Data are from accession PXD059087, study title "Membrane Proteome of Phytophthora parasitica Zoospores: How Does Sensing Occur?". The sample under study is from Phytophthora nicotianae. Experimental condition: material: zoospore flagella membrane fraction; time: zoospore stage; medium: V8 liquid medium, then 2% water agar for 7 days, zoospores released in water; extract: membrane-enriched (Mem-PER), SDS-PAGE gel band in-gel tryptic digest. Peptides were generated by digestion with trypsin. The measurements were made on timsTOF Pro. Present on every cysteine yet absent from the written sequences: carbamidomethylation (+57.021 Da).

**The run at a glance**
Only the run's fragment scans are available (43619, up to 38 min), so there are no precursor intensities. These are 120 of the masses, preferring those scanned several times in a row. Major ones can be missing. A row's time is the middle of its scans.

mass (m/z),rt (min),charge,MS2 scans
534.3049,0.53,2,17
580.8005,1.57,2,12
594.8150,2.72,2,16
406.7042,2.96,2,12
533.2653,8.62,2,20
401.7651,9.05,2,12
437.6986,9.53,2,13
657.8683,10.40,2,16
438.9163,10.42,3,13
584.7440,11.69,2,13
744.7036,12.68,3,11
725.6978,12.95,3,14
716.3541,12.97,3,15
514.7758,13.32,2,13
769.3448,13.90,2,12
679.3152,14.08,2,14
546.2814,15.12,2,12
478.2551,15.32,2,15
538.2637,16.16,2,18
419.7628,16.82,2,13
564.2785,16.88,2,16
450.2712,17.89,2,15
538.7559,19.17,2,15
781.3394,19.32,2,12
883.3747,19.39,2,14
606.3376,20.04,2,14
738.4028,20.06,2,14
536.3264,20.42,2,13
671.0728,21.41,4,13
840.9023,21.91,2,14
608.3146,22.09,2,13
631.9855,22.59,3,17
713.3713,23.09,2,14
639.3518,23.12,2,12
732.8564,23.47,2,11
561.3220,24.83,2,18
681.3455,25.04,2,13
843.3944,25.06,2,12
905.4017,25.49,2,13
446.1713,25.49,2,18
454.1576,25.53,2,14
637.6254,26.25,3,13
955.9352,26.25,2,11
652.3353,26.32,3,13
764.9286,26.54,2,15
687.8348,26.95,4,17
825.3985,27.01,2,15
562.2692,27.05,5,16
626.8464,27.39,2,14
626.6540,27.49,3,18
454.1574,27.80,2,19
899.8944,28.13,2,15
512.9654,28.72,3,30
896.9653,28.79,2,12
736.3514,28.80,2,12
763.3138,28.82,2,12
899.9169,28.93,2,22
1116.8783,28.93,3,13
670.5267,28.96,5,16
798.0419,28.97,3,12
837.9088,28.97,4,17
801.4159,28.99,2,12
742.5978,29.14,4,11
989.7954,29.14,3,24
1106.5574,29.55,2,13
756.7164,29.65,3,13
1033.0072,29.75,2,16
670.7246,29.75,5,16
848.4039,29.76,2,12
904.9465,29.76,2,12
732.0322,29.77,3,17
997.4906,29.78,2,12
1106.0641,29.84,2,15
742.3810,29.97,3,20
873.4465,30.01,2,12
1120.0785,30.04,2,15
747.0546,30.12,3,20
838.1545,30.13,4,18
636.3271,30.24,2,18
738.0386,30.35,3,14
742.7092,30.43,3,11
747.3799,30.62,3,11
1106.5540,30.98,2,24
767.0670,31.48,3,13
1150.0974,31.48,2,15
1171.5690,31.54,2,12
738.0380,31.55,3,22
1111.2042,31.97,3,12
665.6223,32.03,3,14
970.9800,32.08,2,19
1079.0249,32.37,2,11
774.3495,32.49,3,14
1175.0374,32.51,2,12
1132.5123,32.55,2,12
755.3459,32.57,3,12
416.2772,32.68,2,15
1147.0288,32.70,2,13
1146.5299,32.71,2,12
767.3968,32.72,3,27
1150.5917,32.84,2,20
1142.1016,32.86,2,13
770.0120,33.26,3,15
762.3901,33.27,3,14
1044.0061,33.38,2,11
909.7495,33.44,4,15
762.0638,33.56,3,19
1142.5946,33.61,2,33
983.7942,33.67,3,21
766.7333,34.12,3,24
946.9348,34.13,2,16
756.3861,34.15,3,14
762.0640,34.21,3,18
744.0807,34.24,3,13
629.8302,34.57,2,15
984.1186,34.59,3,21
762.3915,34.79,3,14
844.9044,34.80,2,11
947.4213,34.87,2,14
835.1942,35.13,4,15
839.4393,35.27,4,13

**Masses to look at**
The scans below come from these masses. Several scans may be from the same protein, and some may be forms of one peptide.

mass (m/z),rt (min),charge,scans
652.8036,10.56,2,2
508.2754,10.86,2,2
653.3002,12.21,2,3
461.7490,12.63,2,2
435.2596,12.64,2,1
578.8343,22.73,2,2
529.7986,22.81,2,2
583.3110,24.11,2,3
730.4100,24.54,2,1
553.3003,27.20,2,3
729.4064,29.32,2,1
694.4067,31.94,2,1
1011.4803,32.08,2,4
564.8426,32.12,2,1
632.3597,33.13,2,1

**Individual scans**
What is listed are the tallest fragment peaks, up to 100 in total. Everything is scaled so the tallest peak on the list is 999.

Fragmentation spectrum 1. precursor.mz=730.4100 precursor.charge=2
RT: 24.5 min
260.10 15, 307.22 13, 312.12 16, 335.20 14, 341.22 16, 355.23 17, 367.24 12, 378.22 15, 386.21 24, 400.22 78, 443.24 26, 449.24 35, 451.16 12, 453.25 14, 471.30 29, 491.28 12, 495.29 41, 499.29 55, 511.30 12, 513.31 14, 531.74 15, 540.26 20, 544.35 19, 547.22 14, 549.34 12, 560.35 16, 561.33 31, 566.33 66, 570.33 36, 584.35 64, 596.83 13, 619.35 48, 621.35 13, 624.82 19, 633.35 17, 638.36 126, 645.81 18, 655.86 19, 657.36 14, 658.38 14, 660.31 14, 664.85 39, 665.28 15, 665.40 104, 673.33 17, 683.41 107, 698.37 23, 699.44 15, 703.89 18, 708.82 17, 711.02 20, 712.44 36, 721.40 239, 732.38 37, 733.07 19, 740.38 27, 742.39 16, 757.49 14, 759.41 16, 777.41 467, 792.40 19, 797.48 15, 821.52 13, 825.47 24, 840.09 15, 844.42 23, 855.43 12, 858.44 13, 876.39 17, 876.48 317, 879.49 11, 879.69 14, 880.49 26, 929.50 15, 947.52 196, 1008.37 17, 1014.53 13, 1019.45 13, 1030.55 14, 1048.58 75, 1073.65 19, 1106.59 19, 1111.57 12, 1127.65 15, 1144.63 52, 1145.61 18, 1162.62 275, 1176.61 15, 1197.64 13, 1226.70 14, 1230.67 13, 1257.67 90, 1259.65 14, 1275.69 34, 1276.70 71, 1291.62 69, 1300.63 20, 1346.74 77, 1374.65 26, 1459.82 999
Fragment matches:
335.20 → y3
449.24 → y4
619.35 → y6
777.41 → y8
876.48 → y9
947.52 → y10
1048.58 → y11
1162.62 → y13
1275.69 → y14
638.36 → y14++
1346.74 → y15
513.31 → b6
584.35 → b7
683.41 → b8
1226.70 → b14
759.41 → y8-H2O
929.50 → y10-H2O
1030.55 → y11-H2O
1144.63 → y13-H2O
1145.61 → y13-NH3
1257.67 → y14-H2O
664.85 → y15-H2O++
495.29 → b6-H2O
566.33 → b7-H2O
665.40 → b8-H2O
880.49 → b11-H2O
721.40 → parent-H2O++
1459.82 → parent
386.21 → internal TGLN
Ranking:
* LALGGTAVGTGLNTSK	99%
Protein: fumarate hydratase (L914_11787, W2IPS7)

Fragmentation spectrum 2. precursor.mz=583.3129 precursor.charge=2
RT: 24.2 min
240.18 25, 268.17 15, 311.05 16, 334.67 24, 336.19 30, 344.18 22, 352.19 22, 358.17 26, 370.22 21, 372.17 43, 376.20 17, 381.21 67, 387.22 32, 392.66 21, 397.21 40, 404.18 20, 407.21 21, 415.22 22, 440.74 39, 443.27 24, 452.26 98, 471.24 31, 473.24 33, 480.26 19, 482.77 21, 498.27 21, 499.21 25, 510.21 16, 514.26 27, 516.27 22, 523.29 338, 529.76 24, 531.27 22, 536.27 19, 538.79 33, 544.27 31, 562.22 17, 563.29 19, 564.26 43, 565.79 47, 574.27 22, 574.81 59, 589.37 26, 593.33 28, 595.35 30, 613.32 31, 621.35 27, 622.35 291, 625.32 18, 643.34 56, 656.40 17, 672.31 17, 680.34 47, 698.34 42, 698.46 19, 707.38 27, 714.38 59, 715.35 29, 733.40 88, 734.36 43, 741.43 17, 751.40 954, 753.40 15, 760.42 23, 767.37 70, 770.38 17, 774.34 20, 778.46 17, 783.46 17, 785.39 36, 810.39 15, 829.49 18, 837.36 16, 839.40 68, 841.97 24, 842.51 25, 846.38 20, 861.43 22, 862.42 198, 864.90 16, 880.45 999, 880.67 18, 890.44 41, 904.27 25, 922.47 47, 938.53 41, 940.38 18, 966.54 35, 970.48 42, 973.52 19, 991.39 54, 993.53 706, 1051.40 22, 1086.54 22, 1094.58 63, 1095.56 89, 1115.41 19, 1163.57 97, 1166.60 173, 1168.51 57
Fragment matches:
381.21 → y3
452.26 → y4
523.29 → y5
622.35 → y6
751.40 → y7
376.20 → y7++
880.45 → y8
993.53 → y9
1094.58 → y10
415.22 → b4
544.27 → b5
643.34 → b6
714.38 → b7
785.39 → b8
733.40 → y7-H2O
734.36 → y7-NH3
862.42 → y8-H2O
538.79 → y10-H2O++
397.21 → b4-H2O
625.32 → b6-H2O
516.27 → a5
574.81 → parent-NH3++
344.18 → internal TLE
Ranking:
* ATLEEVAAYAK	99%
Protein: Xylose isomerase (L914_03416, W2M2T2)

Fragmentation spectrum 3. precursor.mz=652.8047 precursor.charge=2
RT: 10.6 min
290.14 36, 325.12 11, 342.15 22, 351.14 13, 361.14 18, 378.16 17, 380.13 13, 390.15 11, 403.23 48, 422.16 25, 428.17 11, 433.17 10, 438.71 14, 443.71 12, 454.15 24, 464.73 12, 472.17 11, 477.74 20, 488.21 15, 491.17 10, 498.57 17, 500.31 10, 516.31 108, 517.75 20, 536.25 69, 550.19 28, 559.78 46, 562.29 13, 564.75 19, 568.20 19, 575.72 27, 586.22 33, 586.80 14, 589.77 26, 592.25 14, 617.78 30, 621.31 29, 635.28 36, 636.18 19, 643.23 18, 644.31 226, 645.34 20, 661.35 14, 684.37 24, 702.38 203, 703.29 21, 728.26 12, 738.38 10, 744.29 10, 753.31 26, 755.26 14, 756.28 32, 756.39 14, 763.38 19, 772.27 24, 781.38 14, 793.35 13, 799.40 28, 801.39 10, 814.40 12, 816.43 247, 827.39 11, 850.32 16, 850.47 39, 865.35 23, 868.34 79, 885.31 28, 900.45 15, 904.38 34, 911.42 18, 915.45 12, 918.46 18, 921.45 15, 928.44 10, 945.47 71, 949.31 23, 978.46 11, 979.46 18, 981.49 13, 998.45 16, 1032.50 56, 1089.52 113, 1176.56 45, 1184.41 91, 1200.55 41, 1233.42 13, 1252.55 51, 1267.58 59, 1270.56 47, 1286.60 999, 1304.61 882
Fragment matches:
290.14 → y2
403.23 → y3
516.31 → y4
645.34 → y5
702.38 → y6
816.43 → y7
945.47 → y8
1032.50 → y9
1089.52 → y10
1176.56 → y11
684.37 → y6-H2O
799.40 → y7-NH3
928.44 → y8-NH3
472.17 → b5-NH3
586.22 → b6-NH3
643.23 → b7-NH3
772.27 → b8-NH3
998.45 → b10-NH3
644.31 → parent-NH3++
1304.61 → parent
361.14 → internal SGSE
Ranking:
* QSGSENGELIDR	99%
Protein: UMP-CMP kinase (AM587_10010446, W2NY88)

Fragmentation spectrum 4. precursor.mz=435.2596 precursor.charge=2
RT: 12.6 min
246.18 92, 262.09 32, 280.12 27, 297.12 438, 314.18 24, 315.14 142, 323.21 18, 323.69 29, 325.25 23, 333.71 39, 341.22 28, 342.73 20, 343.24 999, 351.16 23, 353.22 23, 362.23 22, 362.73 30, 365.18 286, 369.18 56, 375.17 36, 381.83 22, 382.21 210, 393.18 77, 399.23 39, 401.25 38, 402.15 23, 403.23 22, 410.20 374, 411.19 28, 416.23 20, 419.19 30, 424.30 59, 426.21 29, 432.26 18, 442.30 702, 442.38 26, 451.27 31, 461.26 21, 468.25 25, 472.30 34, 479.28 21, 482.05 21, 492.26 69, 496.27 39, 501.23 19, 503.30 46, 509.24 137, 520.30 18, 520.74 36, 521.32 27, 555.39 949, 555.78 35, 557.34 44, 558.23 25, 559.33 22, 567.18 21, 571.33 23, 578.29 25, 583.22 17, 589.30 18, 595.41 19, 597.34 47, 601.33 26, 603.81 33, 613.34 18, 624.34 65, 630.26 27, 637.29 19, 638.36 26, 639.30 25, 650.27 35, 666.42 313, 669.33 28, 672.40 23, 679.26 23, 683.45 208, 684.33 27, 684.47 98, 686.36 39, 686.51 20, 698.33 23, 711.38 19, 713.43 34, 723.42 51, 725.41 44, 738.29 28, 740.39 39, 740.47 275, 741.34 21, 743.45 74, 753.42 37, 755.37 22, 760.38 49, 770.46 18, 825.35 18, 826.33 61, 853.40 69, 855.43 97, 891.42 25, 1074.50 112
Fragment matches:
246.18 → y2
343.24 → y3
442.30 → y4
555.39 → y5
683.45 → y6
740.47 → y7
315.14 → b3
624.34 → b6
723.42 → b7
424.30 → y4-H2O
666.42 → y6-NH3
333.71 → y6-NH3++
362.23 → y7-NH3++
297.12 → b3-H2O
410.20 → b4-H2O
411.19 → b4-NH3
Ranking:
* EGQIVPVK	99%
Protein: UMP-CMP kinase (AM587_10010446, W2NY88)

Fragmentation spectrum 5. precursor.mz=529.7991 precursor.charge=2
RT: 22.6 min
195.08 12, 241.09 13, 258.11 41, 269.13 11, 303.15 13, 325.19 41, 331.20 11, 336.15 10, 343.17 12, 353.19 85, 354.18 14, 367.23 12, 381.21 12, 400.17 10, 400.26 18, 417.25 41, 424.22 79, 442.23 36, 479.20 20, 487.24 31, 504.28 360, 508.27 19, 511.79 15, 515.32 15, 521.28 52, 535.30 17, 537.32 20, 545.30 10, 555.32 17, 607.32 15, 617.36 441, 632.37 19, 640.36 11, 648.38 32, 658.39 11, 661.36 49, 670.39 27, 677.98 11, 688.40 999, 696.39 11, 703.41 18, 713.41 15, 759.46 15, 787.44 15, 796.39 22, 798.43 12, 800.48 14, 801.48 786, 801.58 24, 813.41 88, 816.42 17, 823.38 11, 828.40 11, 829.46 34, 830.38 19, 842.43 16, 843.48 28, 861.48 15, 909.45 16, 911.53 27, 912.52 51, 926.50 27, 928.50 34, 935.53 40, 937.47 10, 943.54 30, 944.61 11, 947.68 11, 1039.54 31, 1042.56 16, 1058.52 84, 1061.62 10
Fragment matches:
417.25 → y3
504.28 → y4
617.36 → y5
688.40 → y6
801.48 → y7
258.11 → b2
442.23 → b4
555.32 → b5
670.39 → y6-H2O
911.53 → y8-H2O
912.52 → y8-NH3
353.19 → b3-H2O
424.22 → b4-H2O
521.28 → parent-NH3++
Ranking:
* EQIALSIER	99%
Protein: fumarate hydratase (L914_11787, W2IPS7)

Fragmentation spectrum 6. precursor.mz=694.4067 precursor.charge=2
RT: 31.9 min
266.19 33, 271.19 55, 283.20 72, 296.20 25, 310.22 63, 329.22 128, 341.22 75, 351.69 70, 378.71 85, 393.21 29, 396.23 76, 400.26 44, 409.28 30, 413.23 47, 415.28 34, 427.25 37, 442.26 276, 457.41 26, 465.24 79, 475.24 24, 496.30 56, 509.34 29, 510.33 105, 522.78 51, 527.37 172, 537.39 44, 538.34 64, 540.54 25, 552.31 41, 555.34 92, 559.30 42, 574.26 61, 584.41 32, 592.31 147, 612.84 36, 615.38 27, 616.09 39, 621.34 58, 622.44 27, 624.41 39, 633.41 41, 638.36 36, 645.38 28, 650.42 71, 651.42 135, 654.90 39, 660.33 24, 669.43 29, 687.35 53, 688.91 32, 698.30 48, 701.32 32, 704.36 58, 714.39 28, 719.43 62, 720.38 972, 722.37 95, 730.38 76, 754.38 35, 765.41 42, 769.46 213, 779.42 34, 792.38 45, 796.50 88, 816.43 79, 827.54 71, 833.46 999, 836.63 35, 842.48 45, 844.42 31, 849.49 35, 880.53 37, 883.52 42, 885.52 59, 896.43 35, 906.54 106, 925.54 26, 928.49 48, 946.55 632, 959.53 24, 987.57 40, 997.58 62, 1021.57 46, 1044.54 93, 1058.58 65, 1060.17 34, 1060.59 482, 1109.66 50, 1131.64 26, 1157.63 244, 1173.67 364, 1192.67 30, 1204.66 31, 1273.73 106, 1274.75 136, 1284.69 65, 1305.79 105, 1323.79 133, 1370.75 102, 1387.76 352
Fragment matches:
393.21 → y3
592.31 → y5
720.38 → y6
833.46 → y7
946.55 → y8
1060.59 → y9
1173.67 → y10
442.26 → b4
555.34 → b5
796.50 → b7
329.22 → y3-CH4SO
769.46 → y7-CH4SO
816.43 → y7-NH3
1109.66 → y10-CH4SO
310.22 → b3-H2O
650.42 → b6-H2O
651.42 → b6-NH3
906.54 → b8-H2O
341.22 → internal LNL
Ranking:
* ITLNLLQQAM(ox)VK	99%
Protein: UMP-CMP kinase (AM587_10010446, W2NY88)

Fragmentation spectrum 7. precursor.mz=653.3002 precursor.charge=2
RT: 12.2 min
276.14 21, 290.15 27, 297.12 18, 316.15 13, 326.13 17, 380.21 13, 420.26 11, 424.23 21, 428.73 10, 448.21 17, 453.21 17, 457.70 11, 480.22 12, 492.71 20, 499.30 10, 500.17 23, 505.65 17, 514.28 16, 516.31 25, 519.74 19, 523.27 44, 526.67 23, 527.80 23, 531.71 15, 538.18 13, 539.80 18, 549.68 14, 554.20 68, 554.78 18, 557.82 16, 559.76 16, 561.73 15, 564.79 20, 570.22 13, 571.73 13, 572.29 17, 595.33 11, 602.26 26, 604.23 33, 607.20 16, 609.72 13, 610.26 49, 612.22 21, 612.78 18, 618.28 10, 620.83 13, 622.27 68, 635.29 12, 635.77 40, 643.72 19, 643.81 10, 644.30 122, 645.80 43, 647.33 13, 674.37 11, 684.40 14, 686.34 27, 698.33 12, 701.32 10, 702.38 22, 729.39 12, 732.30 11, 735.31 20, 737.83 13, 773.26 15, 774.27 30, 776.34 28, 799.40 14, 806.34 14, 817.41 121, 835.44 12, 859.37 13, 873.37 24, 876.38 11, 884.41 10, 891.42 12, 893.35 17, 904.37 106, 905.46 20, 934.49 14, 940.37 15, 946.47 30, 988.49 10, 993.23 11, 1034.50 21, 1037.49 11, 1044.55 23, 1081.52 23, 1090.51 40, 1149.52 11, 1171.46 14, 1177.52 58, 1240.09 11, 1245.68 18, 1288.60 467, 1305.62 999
Compared with scan 3, this peptide measures about 0.99 Da heavier. Shared peaks include that scan's y2, y4 and y6. Shifted by that mass: that scan's y7 to 817.41, y8 to 946.47, y10 to 1090.51.
Fragment matches:
290.15 → y2
516.31 → y4
702.38 → y6
817.41 → y7
946.47 → y8
1090.51 → y10
1177.52 → y11
604.23 → b6
499.30 → y4-NH3
799.40 → y7-H2O
773.26 → b8-NH3
644.30 → parent-H2O++
Ranking:
* QSGSEN(deam)GELIDR	65%
Protein: UMP-CMP kinase (AM587_10010446, W2NY88), if the peptide is right

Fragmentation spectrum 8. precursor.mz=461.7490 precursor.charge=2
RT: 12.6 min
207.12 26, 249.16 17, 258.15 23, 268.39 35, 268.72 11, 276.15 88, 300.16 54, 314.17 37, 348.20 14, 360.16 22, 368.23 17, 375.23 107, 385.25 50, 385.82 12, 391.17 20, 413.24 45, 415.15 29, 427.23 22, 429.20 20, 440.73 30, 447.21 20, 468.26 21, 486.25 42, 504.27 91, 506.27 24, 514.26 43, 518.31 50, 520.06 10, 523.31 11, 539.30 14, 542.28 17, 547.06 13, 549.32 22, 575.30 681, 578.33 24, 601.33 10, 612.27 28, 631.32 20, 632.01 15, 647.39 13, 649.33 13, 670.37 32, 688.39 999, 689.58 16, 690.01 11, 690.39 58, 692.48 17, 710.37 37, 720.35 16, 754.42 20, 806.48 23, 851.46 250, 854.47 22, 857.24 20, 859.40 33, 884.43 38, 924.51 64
Fragment matches:
276.15 → y2
375.23 → y3
504.27 → y4
575.30 → y5
688.39 → y6
851.46 → y7
348.20 → b3
207.12 → a2
300.16 → internal AEV
314.17 → internal IAE
413.24 → internal IAEV
429.20 → internal AEVE
Ranking:
* AYIAEVEK	99%
Protein: 2-isopropylmalate synthase (AM587_10017493, W2NVY1)

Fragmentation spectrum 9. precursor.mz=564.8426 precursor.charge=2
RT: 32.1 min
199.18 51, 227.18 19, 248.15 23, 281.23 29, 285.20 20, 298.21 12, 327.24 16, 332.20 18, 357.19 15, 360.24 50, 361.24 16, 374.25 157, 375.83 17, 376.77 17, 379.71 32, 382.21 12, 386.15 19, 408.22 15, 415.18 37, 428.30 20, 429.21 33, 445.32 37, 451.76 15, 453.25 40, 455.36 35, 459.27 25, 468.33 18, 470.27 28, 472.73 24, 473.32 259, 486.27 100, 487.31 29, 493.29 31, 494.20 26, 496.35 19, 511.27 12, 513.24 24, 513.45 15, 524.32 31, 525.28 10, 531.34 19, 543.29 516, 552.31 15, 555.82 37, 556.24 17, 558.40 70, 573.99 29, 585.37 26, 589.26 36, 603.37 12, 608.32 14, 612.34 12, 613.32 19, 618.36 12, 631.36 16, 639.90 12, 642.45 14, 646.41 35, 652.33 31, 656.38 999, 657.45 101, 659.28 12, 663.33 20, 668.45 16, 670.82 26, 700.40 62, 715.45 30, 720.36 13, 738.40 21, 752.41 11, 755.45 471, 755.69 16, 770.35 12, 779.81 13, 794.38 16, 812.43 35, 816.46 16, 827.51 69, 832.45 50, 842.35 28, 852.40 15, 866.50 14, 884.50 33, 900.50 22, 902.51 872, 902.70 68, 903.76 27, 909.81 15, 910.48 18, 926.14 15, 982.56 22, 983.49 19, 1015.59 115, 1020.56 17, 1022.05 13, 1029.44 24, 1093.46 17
Fragment matches:
332.20 → y4
486.27 → y6
543.29 → y7
656.38 → y8
755.45 → y9
902.51 → y10
451.76 → y10++
1015.59 → y11
227.18 → b2
374.25 → b3
473.32 → b4
982.56 → b11
738.40 → y9-NH3
199.18 → a2
445.32 → a4
Ranking:
* ILFVLGGPGAGK	99%
Protein: UMP-CMP kinase (AM587_10010446, W2NY88)

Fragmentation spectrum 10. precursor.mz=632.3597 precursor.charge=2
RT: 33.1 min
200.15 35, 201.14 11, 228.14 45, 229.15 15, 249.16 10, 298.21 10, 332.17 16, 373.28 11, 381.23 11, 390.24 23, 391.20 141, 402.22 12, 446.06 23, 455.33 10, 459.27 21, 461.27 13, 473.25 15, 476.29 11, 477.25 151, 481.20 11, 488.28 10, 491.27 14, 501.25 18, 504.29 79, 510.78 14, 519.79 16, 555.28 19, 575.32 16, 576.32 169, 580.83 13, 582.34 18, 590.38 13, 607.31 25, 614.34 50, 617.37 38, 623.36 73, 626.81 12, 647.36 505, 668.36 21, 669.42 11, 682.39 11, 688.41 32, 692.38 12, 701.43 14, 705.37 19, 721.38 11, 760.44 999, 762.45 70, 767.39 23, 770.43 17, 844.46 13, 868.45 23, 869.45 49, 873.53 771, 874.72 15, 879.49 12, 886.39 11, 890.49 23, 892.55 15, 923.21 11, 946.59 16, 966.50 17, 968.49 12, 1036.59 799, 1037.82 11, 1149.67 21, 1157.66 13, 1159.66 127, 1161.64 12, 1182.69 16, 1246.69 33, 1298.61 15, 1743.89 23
Fragment matches:
477.25 → y4
576.32 → y5
647.36 → y6
760.44 → y7
873.53 → y8
1036.59 → y9
1149.67 → y10
228.14 → b2
391.20 → b3
504.29 → b4
617.37 → b5
688.41 → b6
476.29 → a4
623.36 → parent-H2O++
298.21 → internal IIA
390.24 → internal LYI
461.27 → internal YIIA
Ranking:
* NLYIIAVCGIK	99%
Protein: 60S ribosomal protein L23 (AM587_10015203, W2M0G9)

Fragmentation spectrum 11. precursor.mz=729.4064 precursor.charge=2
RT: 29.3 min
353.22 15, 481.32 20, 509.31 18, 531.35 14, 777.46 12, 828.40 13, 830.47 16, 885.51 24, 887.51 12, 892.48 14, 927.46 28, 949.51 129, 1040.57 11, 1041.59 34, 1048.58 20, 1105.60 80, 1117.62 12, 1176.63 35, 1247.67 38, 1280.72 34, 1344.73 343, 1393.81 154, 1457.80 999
Fragment matches:
531.35 → y5
777.46 → y7
892.48 → y8
949.51 → y9
1048.58 → y10
1105.60 → y11
1176.63 → y12
1247.67 → y13
1344.73 → y14
353.22 → b4
509.31 → b6
828.40 → b9
927.46 → b10
885.51 → y9-CH4SO
481.32 → a6
1457.80 → parent
Ranking:
* LPAAGVGDM(ox)VLATVK	99%
Protein: 60S ribosomal protein L23 (AM587_10015203, W2M0G9)

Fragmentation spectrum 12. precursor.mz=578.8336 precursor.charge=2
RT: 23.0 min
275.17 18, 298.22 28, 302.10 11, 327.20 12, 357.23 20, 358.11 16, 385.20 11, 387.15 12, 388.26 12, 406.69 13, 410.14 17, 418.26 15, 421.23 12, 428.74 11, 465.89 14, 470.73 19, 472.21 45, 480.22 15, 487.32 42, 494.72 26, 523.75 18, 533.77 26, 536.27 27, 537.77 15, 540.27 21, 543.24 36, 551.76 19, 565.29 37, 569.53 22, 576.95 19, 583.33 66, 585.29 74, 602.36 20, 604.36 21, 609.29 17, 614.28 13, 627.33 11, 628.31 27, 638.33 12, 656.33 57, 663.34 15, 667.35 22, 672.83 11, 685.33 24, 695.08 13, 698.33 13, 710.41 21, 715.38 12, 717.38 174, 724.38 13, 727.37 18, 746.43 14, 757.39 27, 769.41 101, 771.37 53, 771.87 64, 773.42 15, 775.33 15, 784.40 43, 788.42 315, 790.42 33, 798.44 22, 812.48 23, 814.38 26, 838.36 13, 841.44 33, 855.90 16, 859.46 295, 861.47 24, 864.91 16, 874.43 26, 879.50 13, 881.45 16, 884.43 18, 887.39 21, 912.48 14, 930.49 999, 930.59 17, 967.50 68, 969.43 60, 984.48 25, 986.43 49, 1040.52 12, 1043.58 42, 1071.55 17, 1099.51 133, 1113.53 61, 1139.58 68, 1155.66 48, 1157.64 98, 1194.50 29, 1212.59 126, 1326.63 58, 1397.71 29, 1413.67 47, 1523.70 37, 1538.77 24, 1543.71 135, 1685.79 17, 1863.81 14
Fragment matches:
275.17 → y3
388.26 → y4
487.32 → y5
602.36 → y6
717.38 → y7
788.42 → y8
859.46 → y9
930.49 → y10
1043.58 → y11
769.41 → b8
841.44 → y9-H2O
912.48 → y10-H2O
302.10 → internal ADD
327.20 → internal IAAA
Ranking:
* IIAAADDVIAGK	99%
Protein: fumarate hydratase (L914_11787, W2IPS7)

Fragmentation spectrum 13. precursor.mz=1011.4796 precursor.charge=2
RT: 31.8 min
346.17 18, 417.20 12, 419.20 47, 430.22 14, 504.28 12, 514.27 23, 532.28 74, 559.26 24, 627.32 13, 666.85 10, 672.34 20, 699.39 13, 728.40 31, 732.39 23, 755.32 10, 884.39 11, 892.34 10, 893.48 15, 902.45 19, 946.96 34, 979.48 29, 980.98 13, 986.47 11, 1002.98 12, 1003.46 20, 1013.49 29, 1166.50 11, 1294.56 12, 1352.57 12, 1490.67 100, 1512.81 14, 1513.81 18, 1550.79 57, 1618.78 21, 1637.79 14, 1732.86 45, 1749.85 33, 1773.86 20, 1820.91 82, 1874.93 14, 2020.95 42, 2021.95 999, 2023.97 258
Fragment matches:
1166.50 → y11
1294.56 → y13
1490.67 → y15
1773.86 → y18
1874.93 → y19
419.20 → b4
532.28 → b5
728.40 → b7
514.27 → b5-H2O
504.28 → a5
979.48 → parent-CH4SO++
1002.98 → parent-NH3++
2021.95 → parent
Ranking:
* M(ox)TLGLPVGAVMNCADNSGAK	90%
Protein: 60S ribosomal protein L23 (AM587_10015203, W2M0G9)

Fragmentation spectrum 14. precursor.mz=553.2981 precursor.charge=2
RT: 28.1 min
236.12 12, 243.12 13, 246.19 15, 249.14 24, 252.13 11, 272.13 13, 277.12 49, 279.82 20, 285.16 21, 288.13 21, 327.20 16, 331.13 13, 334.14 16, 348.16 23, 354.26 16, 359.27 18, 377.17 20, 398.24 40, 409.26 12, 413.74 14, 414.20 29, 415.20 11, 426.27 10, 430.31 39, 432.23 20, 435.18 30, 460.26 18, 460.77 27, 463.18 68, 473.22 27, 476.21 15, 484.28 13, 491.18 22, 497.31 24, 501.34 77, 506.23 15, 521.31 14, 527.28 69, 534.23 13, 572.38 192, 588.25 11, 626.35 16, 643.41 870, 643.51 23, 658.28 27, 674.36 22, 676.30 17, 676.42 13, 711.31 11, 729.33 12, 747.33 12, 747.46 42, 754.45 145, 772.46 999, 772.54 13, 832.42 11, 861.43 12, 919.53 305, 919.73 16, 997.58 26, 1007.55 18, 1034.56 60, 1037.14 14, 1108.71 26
Fragment matches:
246.19 → y2
359.27 → y3
430.31 → y4
501.34 → y5
572.38 → y6
643.41 → y7
772.46 → y8
919.53 → y9
460.26 → y9++
1034.56 → y10
334.14 → b3
463.18 → b4
534.23 → b5
676.30 → b7
747.33 → b8
754.45 → y8-H2O
658.28 → b7-H2O
729.33 → b8-H2O
506.23 → a5
272.13 → internal EAA
277.12 → internal FE
285.16 → internal AAAA
327.20 → internal AAAL
348.16 → internal FEA
Ranking:
* ADFEAAAALVK	99%
Protein: 2-isopropylmalate synthase (AM587_10017493, W2NVY1)

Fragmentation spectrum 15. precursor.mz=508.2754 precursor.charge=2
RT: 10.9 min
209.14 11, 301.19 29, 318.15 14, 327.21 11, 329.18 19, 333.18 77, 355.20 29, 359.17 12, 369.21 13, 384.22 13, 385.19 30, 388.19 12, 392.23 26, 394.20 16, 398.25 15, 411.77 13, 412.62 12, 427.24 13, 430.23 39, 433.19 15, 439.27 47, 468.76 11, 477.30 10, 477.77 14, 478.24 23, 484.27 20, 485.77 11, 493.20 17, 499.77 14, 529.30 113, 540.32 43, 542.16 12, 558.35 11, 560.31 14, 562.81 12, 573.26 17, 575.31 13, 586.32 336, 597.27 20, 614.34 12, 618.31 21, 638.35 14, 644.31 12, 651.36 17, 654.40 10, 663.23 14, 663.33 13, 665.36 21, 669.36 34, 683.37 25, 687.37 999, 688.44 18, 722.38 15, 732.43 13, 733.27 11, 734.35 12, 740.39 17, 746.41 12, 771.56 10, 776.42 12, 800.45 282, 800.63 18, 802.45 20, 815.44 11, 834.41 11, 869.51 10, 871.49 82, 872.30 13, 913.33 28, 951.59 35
Fragment matches:
333.18 → y3
529.30 → y5
586.32 → y6
687.37 → y7
800.45 → y8
871.49 → y9
329.18 → b4
430.23 → b5
683.37 → b8
740.39 → b9
669.36 → y7-H2O
427.24 → y9-H2O++
665.36 → b8-H2O
722.38 → b9-H2O
301.19 → a4
499.77 → parent-NH3++
355.20 → internal TGPV
369.21 → internal ITGP
Ranking:
* GSAITGPVGKE	99%
Protein: 60S ribosomal protein L23 (AM587_10015203, W2M0G9)

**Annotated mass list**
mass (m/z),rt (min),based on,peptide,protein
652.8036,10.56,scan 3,QSGSENGELIDR,UMP-CMP kinase (W2NY88)
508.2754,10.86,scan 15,GSAITGPVGKE,60S ribosomal protein L23 (W2M0G9)
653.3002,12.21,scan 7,QSGSEN(deam)GELIDR (uncertain),"UMP-CMP kinase (W2NY88), if the peptide is right"
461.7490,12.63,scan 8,AYIAEVEK,2-isopropylmalate synthase (W2NVY1)
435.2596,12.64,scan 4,EGQIVPVK,UMP-CMP kinase (W2NY88)
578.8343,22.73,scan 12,IIAAADDVIAGK,fumarate hydratase (W2IPS7)
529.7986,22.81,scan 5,EQIALSIER,fumarate hydratase (W2IPS7)
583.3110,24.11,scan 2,ATLEEVAAYAK,Xylose isomerase (W2M2T2)
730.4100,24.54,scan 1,LALGGTAVGTGLNTSK,fumarate hydratase (W2IPS7)
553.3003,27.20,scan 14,ADFEAAAALVK,2-isopropylmalate synthase (W2NVY1)
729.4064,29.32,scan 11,LPAAGVGDM(ox)VLATVK,60S ribosomal protein L23 (W2M0G9)
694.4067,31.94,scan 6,ITLNLLQQAM(ox)VK,UMP-CMP kinase (W2NY88)
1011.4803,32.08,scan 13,M(ox)TLGLPVGAVMNCADNSGAK,60S ribosomal protein L23 (W2M0G9)
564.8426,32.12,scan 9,ILFVLGGPGAGK,UMP-CMP kinase (W2NY88)
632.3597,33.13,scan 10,NLYIIAVCGIK,60S ribosomal protein L23 (W2M0G9)

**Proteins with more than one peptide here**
- Scans 1, 5 and 12: 3 peptides of fumarate hydratase (L914_11787, W2IPS7). These scans cover residues 140-151, 273-281 and 292-307 of its 530 residues.
- Scans 3, 4, 6 and 9: 4 peptides of UMP-CMP kinase (AM587_10010446, W2NY88). These scans cover residues 9-20, 47-58 and 62-81 of its 197 residues. Scan 7 may belong here too.
- Scans 8 and 14: 2 peptides of 2-isopropylmalate synthase (AM587_10017493, W2NVY1). These scans cover residues 6-16 and 75-82 of its 88 residues.
- Scans 10, 11, 13 and 15: 4 peptides of 60S ribosomal protein L23 (AM587_10015203, W2M0G9). These scans cover residues 17-47, 53-67 and 115-125 of its 141 residues.